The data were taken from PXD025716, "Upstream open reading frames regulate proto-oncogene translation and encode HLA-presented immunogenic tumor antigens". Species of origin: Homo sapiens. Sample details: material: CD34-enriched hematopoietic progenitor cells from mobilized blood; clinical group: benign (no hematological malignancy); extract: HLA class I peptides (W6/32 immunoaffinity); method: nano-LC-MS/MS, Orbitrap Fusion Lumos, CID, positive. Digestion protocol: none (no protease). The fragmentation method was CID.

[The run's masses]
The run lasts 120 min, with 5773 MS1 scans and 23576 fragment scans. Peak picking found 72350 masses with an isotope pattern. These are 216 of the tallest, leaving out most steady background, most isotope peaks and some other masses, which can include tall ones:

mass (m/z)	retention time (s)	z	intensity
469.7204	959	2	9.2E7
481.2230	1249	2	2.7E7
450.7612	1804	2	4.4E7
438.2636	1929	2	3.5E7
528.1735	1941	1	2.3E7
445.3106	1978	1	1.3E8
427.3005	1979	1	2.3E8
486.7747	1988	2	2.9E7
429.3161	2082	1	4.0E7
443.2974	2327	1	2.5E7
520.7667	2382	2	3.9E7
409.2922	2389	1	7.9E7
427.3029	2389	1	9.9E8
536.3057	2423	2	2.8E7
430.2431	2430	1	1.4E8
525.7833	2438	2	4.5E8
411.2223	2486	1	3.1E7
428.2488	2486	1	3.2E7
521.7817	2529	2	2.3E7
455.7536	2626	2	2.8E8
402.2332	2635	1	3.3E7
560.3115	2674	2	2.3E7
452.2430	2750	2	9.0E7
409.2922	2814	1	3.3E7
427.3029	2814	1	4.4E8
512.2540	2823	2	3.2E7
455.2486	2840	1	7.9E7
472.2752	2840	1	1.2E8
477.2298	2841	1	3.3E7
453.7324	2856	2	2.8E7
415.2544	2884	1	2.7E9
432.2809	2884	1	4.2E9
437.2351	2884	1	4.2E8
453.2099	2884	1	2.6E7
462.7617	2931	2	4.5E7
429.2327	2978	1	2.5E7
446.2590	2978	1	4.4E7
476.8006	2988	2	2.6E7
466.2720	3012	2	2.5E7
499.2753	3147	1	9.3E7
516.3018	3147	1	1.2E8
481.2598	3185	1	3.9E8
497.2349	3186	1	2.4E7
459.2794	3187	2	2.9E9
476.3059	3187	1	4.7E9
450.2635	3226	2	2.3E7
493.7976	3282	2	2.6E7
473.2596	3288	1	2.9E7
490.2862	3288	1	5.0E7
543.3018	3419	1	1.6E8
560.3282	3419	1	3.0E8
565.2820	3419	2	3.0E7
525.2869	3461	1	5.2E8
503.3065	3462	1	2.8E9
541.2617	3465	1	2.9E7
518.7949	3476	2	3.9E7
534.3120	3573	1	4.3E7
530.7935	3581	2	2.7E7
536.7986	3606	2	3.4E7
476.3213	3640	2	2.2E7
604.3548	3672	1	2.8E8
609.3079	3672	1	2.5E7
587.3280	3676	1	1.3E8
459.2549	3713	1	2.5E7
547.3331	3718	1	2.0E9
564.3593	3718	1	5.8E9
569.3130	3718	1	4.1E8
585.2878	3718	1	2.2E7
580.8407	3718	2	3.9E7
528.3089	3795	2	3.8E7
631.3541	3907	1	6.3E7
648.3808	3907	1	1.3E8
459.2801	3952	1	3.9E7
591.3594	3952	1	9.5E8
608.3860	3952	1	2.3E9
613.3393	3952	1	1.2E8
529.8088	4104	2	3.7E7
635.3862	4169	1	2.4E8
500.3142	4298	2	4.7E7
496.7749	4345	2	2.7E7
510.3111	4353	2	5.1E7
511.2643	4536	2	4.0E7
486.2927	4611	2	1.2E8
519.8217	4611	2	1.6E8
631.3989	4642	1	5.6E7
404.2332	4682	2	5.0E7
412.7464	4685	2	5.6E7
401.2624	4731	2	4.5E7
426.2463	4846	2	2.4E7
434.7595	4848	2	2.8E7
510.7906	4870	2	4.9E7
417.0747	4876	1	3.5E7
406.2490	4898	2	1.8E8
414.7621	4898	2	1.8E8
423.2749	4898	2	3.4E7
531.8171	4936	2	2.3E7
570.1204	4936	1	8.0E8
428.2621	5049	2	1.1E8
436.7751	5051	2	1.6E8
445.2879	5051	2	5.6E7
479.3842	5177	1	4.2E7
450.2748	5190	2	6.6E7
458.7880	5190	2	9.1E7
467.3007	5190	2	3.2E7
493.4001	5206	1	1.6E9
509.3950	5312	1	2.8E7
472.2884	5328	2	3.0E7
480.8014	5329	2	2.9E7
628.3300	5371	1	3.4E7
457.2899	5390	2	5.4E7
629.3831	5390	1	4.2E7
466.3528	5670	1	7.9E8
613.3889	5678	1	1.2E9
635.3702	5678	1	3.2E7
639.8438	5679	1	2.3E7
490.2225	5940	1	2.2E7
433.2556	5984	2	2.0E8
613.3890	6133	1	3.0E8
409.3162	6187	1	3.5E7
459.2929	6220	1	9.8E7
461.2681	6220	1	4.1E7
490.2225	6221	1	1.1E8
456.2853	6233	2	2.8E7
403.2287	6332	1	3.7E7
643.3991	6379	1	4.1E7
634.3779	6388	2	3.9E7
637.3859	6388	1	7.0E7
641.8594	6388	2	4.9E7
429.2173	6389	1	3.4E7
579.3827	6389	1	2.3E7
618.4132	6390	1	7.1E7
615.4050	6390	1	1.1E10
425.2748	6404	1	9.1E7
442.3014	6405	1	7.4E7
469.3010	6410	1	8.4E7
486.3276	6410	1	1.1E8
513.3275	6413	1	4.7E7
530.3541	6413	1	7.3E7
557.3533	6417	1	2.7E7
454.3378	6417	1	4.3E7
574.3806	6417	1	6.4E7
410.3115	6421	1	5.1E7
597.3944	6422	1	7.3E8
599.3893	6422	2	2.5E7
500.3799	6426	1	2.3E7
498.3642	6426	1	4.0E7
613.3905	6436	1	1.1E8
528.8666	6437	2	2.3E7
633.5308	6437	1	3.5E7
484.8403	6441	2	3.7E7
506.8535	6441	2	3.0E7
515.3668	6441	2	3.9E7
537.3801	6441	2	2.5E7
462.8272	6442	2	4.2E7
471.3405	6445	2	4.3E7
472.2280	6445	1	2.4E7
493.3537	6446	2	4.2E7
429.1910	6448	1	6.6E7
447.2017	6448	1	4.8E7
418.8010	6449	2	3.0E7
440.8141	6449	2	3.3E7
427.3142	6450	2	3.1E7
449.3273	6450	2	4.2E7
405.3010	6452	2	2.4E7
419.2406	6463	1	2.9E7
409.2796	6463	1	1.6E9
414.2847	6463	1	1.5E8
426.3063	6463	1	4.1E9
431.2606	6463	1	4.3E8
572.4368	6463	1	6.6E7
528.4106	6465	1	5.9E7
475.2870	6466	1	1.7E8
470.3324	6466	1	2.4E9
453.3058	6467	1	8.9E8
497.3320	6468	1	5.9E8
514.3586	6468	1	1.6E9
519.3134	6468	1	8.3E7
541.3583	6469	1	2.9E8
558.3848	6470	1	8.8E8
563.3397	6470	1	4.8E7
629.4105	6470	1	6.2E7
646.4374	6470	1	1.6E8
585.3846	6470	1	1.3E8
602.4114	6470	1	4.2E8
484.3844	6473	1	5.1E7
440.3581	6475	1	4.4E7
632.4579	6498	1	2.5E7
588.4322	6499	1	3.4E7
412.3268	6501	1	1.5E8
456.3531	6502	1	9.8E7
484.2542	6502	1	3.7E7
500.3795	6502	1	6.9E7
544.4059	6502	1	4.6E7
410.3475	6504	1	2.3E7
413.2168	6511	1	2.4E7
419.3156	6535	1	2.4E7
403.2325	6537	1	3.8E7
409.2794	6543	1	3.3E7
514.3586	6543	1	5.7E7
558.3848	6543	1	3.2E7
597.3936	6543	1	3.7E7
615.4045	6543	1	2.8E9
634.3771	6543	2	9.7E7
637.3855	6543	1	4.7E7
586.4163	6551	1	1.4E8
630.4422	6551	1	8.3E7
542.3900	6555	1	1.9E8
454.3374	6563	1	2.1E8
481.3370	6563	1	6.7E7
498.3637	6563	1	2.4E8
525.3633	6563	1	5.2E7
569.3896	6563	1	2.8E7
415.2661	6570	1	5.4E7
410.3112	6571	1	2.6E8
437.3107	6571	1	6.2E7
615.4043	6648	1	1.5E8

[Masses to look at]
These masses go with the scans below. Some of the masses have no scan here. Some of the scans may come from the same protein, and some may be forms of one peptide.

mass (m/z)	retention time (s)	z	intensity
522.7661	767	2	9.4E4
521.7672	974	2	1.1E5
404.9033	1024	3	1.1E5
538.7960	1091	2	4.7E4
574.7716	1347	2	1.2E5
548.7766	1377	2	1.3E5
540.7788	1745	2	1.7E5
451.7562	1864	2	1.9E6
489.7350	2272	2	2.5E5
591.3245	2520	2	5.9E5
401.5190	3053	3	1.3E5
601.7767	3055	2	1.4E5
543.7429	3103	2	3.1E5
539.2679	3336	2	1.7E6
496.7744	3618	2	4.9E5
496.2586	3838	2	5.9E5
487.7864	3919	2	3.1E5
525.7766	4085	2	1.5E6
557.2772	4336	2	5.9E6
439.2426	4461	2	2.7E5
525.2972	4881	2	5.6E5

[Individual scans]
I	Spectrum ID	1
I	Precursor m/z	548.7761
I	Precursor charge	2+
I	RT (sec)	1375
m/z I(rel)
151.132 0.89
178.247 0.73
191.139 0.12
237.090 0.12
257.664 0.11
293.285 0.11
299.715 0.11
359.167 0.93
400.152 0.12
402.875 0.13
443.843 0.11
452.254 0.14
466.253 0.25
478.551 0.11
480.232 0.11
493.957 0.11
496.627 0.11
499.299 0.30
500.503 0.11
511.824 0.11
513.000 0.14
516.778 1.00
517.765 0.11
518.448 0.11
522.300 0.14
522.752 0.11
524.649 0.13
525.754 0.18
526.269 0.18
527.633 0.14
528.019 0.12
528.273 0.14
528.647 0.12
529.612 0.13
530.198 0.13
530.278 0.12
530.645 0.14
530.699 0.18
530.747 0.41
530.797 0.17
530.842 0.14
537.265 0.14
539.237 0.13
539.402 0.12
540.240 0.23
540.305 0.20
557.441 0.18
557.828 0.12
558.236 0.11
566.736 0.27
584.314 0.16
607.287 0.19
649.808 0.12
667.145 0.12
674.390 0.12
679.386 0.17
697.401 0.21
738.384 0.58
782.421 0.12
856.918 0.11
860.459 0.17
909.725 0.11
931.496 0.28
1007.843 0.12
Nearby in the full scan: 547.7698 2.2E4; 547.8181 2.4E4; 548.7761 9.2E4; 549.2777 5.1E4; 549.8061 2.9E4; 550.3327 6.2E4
Fragment matches: y2 = 237.090, b3 = 359.167, y3 = 400.152, b8 2+ = 466.253, parent-CH4SO 2+ = 516.778, b5 = 584.314, y6-CH4SO = 674.390, b6-H2O = 679.386, b6 = 697.401, y6 = 738.384, b7 = 860.459, b8 = 931.496
Peptide: SRDPKLYAM(ox)
Estimated probability: 0.99
Source protein: Phosphatidylinositol 4,5-bisphosphate 3-kinase catalytic subunit gamma isoform (PIK3CG, P48736)

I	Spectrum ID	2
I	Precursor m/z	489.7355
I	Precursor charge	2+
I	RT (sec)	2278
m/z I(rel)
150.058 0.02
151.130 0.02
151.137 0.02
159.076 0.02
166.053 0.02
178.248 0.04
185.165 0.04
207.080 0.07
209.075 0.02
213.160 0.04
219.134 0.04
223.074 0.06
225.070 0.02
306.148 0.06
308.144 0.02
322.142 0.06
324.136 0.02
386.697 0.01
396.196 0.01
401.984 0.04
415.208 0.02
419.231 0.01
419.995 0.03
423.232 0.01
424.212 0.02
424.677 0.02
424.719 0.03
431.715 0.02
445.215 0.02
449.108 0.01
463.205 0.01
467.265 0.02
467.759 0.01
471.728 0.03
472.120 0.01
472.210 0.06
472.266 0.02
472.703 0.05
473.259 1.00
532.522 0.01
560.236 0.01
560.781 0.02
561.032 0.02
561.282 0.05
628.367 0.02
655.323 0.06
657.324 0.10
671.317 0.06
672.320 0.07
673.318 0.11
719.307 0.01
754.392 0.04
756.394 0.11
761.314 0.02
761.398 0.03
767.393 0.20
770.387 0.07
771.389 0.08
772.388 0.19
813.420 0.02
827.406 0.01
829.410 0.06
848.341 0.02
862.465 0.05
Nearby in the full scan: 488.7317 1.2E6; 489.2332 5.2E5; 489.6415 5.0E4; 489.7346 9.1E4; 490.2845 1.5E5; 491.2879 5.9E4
Fragment matches: no ion series assigned
Peptide: unassigned

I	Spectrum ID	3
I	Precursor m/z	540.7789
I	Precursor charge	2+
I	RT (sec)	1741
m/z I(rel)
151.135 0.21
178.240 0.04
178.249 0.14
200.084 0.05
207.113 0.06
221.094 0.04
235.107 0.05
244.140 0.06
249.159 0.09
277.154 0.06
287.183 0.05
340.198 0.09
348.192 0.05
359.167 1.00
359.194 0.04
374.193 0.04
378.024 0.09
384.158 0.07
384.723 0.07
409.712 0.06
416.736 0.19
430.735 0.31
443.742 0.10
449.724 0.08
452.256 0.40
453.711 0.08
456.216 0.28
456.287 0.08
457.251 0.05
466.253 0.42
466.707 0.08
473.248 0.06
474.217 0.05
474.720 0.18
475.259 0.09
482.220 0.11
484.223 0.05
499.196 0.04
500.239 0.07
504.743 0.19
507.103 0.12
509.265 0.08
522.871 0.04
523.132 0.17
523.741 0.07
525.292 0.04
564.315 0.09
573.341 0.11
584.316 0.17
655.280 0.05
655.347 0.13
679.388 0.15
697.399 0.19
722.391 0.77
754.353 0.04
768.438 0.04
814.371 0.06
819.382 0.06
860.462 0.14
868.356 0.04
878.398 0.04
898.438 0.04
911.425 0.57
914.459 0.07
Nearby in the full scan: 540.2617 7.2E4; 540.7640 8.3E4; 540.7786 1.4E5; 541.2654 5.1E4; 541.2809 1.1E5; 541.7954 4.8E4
Against scan 1, the neutral mass is about 15.99 Da lighter. Shared peaks include that scan's b3, b5, b6, b7 and b8 2+. Moved by the same mass: that scan's y2 to 221.094, y3 to 384.158, y6 to 722.391.
Fragment matches: YA-CO internal = 207.113, y2 = 221.094, YA internal = 235.107, b2 = 244.140, LY-CO internal = 249.159, LY internal = 277.154, b6-H2O 2+ = 340.198, LYA internal = 348.192, b3 = 359.167, y3 = 384.158, b7 2+ = 430.735, b4 = 456.216, b8-H2O 2+ = 457.251, b8 2+ = 466.253, PKLYA internal = 573.341, b5 = 584.316, b6-H2O = 679.388, b6 = 697.399, y6 = 722.391, b7 = 860.462
Peptide: SRDPKLYAM
Estimated probability: 0.99
Source protein: Phosphatidylinositol 4,5-bisphosphate 3-kinase catalytic subunit gamma isoform (PIK3CG, P48736)

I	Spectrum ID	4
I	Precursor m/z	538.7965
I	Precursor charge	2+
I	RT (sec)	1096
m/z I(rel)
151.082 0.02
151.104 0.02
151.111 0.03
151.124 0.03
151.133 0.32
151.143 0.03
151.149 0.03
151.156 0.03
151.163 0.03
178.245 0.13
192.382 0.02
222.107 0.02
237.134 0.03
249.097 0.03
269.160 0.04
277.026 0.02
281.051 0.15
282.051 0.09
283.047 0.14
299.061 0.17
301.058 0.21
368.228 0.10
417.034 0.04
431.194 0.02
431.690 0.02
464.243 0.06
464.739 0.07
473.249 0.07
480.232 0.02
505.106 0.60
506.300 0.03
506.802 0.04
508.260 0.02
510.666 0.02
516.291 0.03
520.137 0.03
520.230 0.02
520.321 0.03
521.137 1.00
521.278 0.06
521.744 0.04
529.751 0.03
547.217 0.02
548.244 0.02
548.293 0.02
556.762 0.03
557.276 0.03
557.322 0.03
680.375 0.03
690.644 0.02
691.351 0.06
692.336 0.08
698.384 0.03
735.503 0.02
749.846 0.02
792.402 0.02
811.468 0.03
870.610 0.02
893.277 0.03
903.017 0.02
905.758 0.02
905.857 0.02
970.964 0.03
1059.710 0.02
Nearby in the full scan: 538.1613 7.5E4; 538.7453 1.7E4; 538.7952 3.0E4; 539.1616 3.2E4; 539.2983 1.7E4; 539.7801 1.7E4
Fragment matches: b2-NH3 = 249.097, y2 = 269.160, y3 = 368.228, b8-H2O 2+ = 464.243, b8-NH3 2+ = 464.739, b8 2+ = 473.249, y6-H2O = 680.375, b6-H2O = 691.351, b6-NH3 = 692.336, y6 = 698.384, y7 = 811.468
Peptide: QHIKSDVHL
Estimated probability: 0.90
Source protein: Helicase-like transcription factor (HLTF, Q14527)

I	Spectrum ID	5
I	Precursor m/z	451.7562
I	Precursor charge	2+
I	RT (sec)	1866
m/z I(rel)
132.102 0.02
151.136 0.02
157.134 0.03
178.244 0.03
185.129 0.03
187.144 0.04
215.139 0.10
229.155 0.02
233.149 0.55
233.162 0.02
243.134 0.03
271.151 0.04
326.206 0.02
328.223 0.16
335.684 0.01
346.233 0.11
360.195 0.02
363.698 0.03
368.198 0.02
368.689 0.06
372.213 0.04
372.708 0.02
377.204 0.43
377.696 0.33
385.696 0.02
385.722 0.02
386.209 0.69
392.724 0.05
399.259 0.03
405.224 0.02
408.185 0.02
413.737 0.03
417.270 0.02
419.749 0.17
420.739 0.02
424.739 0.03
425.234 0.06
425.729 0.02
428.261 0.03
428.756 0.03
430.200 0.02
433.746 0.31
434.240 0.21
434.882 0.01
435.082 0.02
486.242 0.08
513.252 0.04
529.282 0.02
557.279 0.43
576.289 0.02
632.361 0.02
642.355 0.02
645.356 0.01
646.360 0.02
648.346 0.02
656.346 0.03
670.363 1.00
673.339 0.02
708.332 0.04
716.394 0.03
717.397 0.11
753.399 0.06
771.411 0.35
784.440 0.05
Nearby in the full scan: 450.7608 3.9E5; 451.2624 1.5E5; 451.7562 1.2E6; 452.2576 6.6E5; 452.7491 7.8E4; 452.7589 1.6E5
Fragment matches: y1 = 132.102, AL-CO internal = 157.134, AL internal = 185.129, y2-H2O = 215.139, y2 = 233.149, b2 = 271.151, y3-H2O = 328.223, b6 2+ = 335.684, y3 = 346.233, b7-H2O 2+ = 377.204, b7-NH3 2+ = 377.696, b7 2+ = 386.209, y4-H2O = 399.259, y4 = 417.270, b4 = 486.242, a5 = 529.282, b5 = 557.279, y6 = 632.361, b6 = 670.363, b7-H2O = 753.399, b7 = 771.411
Peptide: NRNTALTL
Estimated probability: 0.99
Source protein: Ankyrin repeat domain-containing protein 17 (ANKRD17, O75179) (or a close relative)

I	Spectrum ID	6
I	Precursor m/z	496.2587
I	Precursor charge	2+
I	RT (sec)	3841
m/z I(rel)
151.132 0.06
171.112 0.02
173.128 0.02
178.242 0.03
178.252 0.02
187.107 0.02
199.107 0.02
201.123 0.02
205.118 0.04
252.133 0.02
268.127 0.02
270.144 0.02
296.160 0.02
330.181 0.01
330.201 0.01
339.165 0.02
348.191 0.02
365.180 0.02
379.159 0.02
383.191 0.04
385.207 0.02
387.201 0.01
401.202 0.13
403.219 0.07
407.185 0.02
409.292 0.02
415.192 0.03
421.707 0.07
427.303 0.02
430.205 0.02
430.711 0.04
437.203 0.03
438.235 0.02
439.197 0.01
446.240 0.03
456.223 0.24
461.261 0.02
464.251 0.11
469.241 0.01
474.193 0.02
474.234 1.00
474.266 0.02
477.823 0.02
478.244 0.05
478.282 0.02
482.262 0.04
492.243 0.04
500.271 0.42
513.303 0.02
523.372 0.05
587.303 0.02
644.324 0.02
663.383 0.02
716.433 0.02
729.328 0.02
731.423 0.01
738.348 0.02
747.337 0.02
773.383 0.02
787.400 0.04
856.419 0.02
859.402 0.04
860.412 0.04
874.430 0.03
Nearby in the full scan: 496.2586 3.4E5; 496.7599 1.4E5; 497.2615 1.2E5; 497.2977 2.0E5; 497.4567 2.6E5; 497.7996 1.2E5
Fragment matches: PT-CO internal = 171.112, a2 = 173.128, y2-H2O = 187.107, PT internal = 199.107, b2 = 201.123, y2 = 205.118, PPT internal = 296.160, b3-H2O = 330.181, GSPP internal = 339.165, b3 = 348.191, SPPT internal = 383.191, y4-H2O = 385.207, b4-H2O = 387.201, y4 = 403.219, a5 = 464.251, b5-H2O = 474.234, y5-H2O = 482.262, b5 = 492.243, y5 = 500.271, y6 = 587.303, y7 = 644.324, y8-H2O = 773.383, b8 = 787.400, b9-H2O = 856.419, b9 = 874.430
Peptide: SLFGSPPTSV
Estimated probability: 0.99
Source protein: WASH complex subunit 2A (WASHC2A, Q641Q2) (or a close relative)

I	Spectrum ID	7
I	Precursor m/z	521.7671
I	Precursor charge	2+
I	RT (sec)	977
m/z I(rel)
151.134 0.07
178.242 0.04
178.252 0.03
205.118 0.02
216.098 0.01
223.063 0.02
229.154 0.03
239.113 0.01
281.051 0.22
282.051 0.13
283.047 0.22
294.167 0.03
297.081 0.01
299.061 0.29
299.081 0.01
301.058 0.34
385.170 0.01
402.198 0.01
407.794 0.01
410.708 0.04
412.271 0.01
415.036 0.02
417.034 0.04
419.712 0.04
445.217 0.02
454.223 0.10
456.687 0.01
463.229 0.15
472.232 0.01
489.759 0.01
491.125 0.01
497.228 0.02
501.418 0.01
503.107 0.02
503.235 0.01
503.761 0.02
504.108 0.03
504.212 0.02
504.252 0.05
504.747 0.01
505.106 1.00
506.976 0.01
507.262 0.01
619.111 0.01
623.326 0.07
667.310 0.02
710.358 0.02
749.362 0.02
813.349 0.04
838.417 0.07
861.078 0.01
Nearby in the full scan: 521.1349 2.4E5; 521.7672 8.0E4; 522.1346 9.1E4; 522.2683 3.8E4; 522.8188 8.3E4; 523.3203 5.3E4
Fragment matches: y2 = 205.118, b2 = 294.167, y4-H2O = 402.198, b7-H2O 2+ = 410.708, b7 2+ = 419.712, b8-H2O 2+ = 454.223, b8 2+ = 463.229, b5 = 623.326, b6 = 710.358, y7 = 749.362, b7 = 838.417
Peptide: RHTDISQSV
Estimated probability: 0.99
Source protein: Anaphase-promoting complex subunit 4 (ANAPC4, Q9UJX5)

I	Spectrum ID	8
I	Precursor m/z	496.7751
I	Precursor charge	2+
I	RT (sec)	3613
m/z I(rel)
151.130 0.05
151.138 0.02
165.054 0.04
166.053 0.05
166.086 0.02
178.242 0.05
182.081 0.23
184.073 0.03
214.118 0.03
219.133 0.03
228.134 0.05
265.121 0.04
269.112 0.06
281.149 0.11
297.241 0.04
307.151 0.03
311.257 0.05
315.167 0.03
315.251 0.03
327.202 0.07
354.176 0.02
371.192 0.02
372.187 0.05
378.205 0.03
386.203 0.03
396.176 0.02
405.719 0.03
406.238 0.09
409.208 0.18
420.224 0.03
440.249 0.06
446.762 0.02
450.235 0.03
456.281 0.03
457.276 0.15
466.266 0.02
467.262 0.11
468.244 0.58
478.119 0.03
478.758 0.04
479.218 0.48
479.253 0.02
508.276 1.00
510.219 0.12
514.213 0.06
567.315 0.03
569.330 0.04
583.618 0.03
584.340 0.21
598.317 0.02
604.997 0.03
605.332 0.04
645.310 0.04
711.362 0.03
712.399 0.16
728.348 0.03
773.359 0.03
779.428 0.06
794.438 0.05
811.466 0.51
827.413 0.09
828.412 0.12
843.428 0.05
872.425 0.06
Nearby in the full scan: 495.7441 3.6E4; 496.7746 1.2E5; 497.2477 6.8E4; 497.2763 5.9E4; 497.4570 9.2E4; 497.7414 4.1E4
Fragment matches: y1 = 182.081, b2 = 214.118, VQ internal = 228.134, y2 = 281.149, b3 = 315.167, VQV internal = 327.202, b4-H2O = 354.176, b4 = 372.187, y3 = 409.208, b5-H2O = 467.262, b5-NH3 = 468.244, y4 = 508.276, b6-NH3 = 567.315, b6 = 584.340, b7 = 712.399, y7 = 779.428, b8-NH3 = 794.438, b8 = 811.466
Peptide: NVTGIVQVY
Estimated probability: 0.99
Source protein: Kelch-like protein 26 (KLHL26, Q53HC5)

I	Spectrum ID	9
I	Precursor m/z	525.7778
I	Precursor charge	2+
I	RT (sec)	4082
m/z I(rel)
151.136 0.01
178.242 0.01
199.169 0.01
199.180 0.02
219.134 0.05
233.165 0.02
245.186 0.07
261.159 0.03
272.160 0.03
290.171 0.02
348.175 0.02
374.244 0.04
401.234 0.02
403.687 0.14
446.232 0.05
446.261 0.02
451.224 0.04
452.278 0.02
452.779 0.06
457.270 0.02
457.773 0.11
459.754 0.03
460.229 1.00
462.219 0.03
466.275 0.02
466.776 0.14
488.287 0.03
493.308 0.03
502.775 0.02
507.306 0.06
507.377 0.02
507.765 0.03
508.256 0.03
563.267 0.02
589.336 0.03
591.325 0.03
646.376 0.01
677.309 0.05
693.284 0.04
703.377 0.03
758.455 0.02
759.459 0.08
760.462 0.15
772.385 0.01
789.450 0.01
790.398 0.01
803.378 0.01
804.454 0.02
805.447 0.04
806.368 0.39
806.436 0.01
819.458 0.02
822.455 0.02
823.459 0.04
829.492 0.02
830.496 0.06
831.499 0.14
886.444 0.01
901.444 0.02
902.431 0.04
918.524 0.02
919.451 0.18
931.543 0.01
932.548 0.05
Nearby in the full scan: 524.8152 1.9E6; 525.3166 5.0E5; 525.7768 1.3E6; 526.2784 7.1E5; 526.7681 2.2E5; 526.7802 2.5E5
Fragment matches: a2 = 233.165, b2 = 261.159, y3 = 348.175, b3 = 374.244, y4 = 462.219, b4 = 488.287, y5 = 563.267, b5 = 589.336, y6 = 677.309, b6 = 703.377, y8-NH3 = 886.444, b8-H2O = 901.444, b8-NH3 = 902.431, b8 = 919.451
Peptide: FLINTNSEL
Estimated probability: 0.90
Source protein: 3',5'-cyclic-AMP phosphodiesterase 4B (PDE4B, Q07343) (or a close relative)

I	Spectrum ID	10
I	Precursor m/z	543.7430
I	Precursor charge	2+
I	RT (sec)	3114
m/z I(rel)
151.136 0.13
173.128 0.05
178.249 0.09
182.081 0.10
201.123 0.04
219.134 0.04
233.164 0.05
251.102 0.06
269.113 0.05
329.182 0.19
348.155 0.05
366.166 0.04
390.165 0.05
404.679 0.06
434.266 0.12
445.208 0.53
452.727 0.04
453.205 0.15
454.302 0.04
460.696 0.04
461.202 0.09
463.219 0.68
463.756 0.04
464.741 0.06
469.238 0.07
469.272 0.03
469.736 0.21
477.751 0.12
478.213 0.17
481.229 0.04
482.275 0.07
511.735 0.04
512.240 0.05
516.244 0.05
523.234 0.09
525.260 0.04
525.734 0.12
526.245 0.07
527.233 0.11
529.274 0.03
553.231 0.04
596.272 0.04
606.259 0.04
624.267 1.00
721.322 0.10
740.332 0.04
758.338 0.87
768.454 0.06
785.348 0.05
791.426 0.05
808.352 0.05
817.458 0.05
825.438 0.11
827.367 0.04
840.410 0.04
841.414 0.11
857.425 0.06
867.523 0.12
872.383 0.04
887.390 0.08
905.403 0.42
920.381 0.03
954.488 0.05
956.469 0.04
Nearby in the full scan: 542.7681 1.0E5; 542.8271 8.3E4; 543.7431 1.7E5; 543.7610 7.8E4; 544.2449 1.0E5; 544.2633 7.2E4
Fragment matches: y1 = 182.081, y2-H2O = 251.102, y2 = 269.113, y3-H2O = 348.155, y3 = 366.166, PYE internal = 390.165, y4-H2O = 445.208, PYEA internal = 461.202, y4 = 463.219, y5-H2O = 516.244, b4 = 553.231, a5 = 596.272, b5-H2O = 606.259, b5 = 624.267, b6 = 721.322, y7-H2O = 808.352, b8-H2O = 887.390, b8 = 905.403
Peptide: YPYEAPPSY
Estimated probability: 0.98
Source protein: Arrestin domain-containing protein 1 (ARRDC1, Q8N5I2)

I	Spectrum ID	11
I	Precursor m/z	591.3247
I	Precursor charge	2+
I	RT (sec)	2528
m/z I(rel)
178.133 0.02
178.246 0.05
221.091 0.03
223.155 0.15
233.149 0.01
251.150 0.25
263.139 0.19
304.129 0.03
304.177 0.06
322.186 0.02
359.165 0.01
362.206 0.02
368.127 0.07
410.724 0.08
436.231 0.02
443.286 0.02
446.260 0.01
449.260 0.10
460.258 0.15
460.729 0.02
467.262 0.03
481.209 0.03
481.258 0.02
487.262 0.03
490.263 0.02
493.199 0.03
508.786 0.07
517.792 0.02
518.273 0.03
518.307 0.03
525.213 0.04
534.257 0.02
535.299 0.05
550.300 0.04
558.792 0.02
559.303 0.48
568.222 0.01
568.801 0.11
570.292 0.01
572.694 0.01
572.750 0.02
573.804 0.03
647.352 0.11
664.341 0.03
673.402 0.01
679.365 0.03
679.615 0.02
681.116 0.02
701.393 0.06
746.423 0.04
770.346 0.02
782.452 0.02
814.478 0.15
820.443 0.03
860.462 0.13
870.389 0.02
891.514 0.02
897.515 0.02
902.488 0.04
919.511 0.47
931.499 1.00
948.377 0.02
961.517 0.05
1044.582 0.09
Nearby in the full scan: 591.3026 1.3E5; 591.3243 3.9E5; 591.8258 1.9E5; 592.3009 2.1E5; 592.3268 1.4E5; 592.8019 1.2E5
Fragment matches: a2 = 223.155, b2 = 251.150, y2 = 263.139, b3-H2O = 304.177, b3 = 322.186, y3 = 362.206, b7 2+ = 410.724, b4 = 436.231, b8 2+ = 460.258, b9 2+ = 508.786, b5-NH3 = 518.273, y4 = 518.307, b5 = 535.299, y5 = 647.352, b6 = 664.341, y6 = 746.423, b7 = 820.443, y7 = 860.462, a8 = 891.514, b8-NH3 = 902.488, b8 = 919.511, y8 = 931.499, y9 = 1044.582
Peptide: HIANVERVPF
Estimated probability: 0.99
Source protein: Gelsolin (GSN, P06396)

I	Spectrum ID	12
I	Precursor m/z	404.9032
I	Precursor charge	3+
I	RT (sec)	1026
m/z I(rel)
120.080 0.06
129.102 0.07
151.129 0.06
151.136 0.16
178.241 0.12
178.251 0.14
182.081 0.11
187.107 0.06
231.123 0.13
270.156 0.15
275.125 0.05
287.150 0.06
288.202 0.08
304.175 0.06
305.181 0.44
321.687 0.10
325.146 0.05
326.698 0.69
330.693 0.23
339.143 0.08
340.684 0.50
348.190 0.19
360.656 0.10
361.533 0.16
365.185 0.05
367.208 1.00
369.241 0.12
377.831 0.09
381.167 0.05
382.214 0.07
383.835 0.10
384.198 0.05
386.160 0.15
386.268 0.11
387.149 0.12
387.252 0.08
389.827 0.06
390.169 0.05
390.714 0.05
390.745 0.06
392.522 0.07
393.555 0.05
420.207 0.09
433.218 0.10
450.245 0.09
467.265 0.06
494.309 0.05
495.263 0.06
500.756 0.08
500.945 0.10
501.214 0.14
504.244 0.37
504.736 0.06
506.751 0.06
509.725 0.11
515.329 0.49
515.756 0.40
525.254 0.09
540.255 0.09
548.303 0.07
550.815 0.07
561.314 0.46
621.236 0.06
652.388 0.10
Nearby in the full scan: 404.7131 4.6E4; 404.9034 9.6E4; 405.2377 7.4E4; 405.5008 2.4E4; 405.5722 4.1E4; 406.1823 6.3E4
Fragment matches: Imm-F = 120.080, b2-NH3 = 287.150, y2 = 288.202, b2 = 304.175, y5 2+ = 326.698, b5-H2O 2+ = 340.684, y6 2+ = 390.745, b3 = 433.218, y4 = 515.329, b4 = 561.314, y5 = 652.388
Peptide: FREKHNIRL
Estimated probability: 0.99
Source protein: Prefoldin subunit 2 (PFDN2, Q9UHV9)

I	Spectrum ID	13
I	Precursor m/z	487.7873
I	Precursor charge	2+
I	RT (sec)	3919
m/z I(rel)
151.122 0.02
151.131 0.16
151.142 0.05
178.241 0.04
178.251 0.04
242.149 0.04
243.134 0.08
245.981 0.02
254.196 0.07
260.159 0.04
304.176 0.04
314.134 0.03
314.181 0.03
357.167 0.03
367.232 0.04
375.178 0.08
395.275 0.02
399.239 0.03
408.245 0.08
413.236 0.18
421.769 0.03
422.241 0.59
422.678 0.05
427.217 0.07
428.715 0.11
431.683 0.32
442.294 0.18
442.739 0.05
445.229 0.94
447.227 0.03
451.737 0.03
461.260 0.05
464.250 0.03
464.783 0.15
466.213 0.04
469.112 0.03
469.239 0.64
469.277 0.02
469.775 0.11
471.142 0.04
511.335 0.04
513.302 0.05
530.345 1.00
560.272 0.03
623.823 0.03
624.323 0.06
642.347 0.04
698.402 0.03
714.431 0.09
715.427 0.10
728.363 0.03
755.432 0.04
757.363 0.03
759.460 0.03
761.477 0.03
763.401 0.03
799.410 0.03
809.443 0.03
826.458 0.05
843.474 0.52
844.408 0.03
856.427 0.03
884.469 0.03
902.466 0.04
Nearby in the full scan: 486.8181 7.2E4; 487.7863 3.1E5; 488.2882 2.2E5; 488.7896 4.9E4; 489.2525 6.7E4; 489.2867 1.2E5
Fragment matches: y2-H2O = 243.134, b2 = 304.176, PSE internal = 314.134, b7-H2O 2+ = 413.236, b7 2+ = 422.241, y4-H2O = 427.217, y4 = 445.229, b4 = 530.345, b6 = 714.431, b7 = 843.474
Peptide: FRLLPSEL
Estimated probability: 0.99
Source protein: Protein BTG1 (BTG1, P62324)

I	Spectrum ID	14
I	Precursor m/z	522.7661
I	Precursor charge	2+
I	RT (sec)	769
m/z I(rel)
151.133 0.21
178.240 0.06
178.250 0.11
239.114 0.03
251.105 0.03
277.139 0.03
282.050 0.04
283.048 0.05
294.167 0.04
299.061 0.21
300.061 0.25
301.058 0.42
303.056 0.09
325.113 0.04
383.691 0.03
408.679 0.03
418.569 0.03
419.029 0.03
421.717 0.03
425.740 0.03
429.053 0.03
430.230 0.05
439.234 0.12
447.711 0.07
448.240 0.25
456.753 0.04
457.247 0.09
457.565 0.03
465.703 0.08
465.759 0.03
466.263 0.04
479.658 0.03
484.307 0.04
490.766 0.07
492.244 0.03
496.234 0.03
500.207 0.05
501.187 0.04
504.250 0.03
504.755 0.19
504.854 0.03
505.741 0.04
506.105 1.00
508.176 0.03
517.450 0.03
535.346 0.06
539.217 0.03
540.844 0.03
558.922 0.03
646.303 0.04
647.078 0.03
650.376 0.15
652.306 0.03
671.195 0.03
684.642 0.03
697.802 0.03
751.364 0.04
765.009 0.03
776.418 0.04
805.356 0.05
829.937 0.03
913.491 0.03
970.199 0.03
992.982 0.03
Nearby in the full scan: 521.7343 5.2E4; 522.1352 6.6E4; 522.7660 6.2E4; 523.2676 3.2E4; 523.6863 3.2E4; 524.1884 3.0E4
Fragment matches: y2 = 251.105, b2-NH3 = 277.139, b2 = 294.167, b8-H2O 2+ = 439.234, b8 2+ = 448.240, b4 = 535.346, b5 = 650.376, y7 = 751.364, b7-H2O = 776.418
Peptide: HRLKDGSTM
Estimated probability: 0.99
Source protein: Ankyrin repeat domain-containing protein 17 (ANKRD17, O75179) (or a close relative)

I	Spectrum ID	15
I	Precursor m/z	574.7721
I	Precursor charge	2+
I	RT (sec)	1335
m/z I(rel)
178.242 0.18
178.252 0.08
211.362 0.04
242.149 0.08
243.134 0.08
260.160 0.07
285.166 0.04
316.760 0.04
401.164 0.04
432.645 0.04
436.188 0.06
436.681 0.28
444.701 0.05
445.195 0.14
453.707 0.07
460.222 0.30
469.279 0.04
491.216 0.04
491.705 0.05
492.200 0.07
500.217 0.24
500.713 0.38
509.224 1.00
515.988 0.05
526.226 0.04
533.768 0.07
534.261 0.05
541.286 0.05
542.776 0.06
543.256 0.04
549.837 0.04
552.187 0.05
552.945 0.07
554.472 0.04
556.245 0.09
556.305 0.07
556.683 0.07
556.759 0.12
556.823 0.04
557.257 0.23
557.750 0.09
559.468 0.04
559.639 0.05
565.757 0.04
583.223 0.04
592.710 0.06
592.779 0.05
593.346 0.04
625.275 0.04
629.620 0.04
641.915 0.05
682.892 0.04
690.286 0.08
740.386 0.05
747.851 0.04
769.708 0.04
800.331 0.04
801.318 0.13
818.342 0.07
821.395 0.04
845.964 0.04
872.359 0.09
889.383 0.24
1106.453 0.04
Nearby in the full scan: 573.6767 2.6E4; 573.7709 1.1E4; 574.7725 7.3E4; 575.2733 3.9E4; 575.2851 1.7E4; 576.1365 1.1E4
Fragment matches: y2-H2O = 242.149, y2-NH3 = 243.134, y2 = 260.160, b2 = 285.166, b6-NH3 2+ = 401.164, b7-H2O 2+ = 436.188, b7-NH3 2+ = 436.681, b7 2+ = 445.195, b8-H2O 2+ = 500.217, b8-NH3 2+ = 500.713, b8 2+ = 509.224, b4-NH3 = 526.226, parent-CH4SO 2+ = 542.776, b4 = 543.256, b5 = 690.286, b6-H2O = 800.331, b6-NH3 = 801.318, b6 = 818.342, b7-NH3 = 872.359, b7 = 889.383
Peptide: QREEM(ox)QAQL
Estimated probability: 0.99
Source protein: SUN domain-containing protein 2 (SUN2, Q9UH99)

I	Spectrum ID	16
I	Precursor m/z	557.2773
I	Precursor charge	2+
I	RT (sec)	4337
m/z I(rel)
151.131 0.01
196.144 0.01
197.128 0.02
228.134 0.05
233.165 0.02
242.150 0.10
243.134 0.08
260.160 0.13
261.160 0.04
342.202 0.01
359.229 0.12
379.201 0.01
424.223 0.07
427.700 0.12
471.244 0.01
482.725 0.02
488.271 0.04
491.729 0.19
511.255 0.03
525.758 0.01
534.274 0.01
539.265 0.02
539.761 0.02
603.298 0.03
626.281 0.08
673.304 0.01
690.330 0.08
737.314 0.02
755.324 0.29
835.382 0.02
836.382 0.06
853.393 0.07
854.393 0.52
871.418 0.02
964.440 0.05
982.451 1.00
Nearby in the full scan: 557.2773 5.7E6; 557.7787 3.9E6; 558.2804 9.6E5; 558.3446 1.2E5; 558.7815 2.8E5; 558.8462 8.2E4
Fragment matches: VQ internal = 228.134, a2 = 233.165, y2-H2O = 242.150, y2-NH3 = 243.134, y2 = 260.160, b2 = 261.160, y3-NH3 = 342.202, y3 = 359.229, b3 = 424.223, y4-NH3 = 471.244, y4 = 488.271, b4 = 511.255, y5 = 603.298, b5 = 626.281, y6-NH3 = 673.304, y6 = 690.330, b6-H2O = 737.314, b6 = 755.324, y7-H2O = 835.382, b7-H2O = 836.382, y7 = 853.393, b7 = 854.393, b8-H2O = 964.440, b8 = 982.451
Peptide: FLYSDEVQI
Estimated probability: 0.99
Source protein: BTB/POZ domain-containing protein 2 (BTBD2, Q9BX70) (or a close relative)

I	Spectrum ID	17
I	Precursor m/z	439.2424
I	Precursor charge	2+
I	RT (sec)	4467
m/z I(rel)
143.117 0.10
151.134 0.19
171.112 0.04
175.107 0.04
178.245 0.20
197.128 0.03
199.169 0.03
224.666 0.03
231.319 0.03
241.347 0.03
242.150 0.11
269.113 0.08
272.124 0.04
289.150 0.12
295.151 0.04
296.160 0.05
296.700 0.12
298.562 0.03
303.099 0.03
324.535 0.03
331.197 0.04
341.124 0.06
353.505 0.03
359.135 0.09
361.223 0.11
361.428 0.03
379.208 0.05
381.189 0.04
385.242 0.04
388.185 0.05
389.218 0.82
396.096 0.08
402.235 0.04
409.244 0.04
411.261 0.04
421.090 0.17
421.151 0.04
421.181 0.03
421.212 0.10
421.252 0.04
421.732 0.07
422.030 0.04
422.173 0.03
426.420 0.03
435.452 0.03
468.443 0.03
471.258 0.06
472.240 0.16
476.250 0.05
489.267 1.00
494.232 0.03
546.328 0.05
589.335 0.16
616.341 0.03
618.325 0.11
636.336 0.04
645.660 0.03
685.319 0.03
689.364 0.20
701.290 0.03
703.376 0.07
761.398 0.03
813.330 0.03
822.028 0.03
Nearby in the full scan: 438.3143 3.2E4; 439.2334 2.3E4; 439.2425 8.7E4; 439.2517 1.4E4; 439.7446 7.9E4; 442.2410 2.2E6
Fragment matches: a2 = 143.117, b2 = 171.112, y2 = 175.107, b3 = 242.150, y3-NH3 = 272.124, y3 = 289.150, a4 = 361.223, b4 = 389.218, y4 = 402.235, y5-H2O = 471.258, y5-NH3 = 472.240, b5 = 476.250, y5 = 489.267, b6 = 589.335, y6-H2O = 618.325, y6 = 636.336, y7-H2O = 689.364, b7 = 703.376
Peptide: GLAFSLNGV
Estimated probability: 0.99
Source protein: Signal peptide peptidase (HM13, Q8TCT9)

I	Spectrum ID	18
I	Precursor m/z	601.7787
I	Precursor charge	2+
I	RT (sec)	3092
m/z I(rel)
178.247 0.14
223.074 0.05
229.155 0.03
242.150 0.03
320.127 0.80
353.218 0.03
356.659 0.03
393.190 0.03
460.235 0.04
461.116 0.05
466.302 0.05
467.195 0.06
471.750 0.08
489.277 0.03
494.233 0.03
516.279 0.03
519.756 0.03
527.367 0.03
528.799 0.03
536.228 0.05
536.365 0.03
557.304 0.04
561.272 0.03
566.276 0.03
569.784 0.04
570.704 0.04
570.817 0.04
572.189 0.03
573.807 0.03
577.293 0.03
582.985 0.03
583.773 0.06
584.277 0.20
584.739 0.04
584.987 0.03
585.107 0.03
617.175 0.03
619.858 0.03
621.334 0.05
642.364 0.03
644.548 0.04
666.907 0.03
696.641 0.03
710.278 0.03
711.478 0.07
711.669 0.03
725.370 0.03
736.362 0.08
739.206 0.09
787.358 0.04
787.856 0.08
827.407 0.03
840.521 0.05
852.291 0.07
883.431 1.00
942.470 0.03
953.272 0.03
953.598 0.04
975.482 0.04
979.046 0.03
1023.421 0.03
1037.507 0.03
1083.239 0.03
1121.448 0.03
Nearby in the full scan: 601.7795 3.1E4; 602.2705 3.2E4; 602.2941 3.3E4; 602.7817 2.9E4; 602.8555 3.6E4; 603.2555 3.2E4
Fragment matches: y2 = 223.074, y3 = 320.127, y4 = 467.195, b5 = 621.334, y6 = 710.278, b6 = 736.362, b7 = 883.431, b9 = 1037.507
Peptide: HLIEQDFPGM(ox)
Estimated probability: 0.99
Source protein: EH domain-containing protein 1 (EHD1, Q9H4M9)

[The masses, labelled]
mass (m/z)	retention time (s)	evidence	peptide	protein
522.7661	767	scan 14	HRLKDGSTM	ANKRD17 (or a close relative)
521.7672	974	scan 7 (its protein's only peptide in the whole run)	RHTDISQSV	ANAPC4 (rests on one peptide)
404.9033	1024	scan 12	FREKHNIRL	PFDN2
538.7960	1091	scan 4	QHIKSDVHL	HLTF
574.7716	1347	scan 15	QREEM(ox)QAQL	SUN2
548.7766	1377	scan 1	SRDPKLYAM(ox)	PIK3CG
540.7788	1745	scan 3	SRDPKLYAM	PIK3CG
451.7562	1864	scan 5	NRNTALTL	ANKRD17 (or a close relative)
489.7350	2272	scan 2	unassigned	-
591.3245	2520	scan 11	HIANVERVPF	GSN
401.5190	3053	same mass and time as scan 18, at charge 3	HLIEQDFPGM(ox)	EHD1
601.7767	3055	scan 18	HLIEQDFPGM(ox)	EHD1
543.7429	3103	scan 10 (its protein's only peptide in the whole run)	YPYEAPPSY	ARRDC1 (rests on one peptide)
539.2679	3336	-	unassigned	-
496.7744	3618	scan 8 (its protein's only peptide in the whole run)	NVTGIVQVY	KLHL26 (rests on one peptide)
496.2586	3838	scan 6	SLFGSPPTSV	WASHC2A (or a close relative)
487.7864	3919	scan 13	FRLLPSEL	BTG1
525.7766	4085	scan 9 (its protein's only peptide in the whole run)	FLINTNSEL	PDE4B (or a close relative) (rests on one peptide)
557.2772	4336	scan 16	FLYSDEVQI	BTBD2 (or a close relative)
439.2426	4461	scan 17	GLAFSLNGV	HM13
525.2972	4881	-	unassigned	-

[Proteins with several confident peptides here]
- Scans 5 and 14: 2 peptides of Ankyrin repeat domain-containing protein 17 (ANKRD17, O75179). These scans cover residues 692-700 and 1251-1258 of its 2603 residues. Each could also come from a close relative.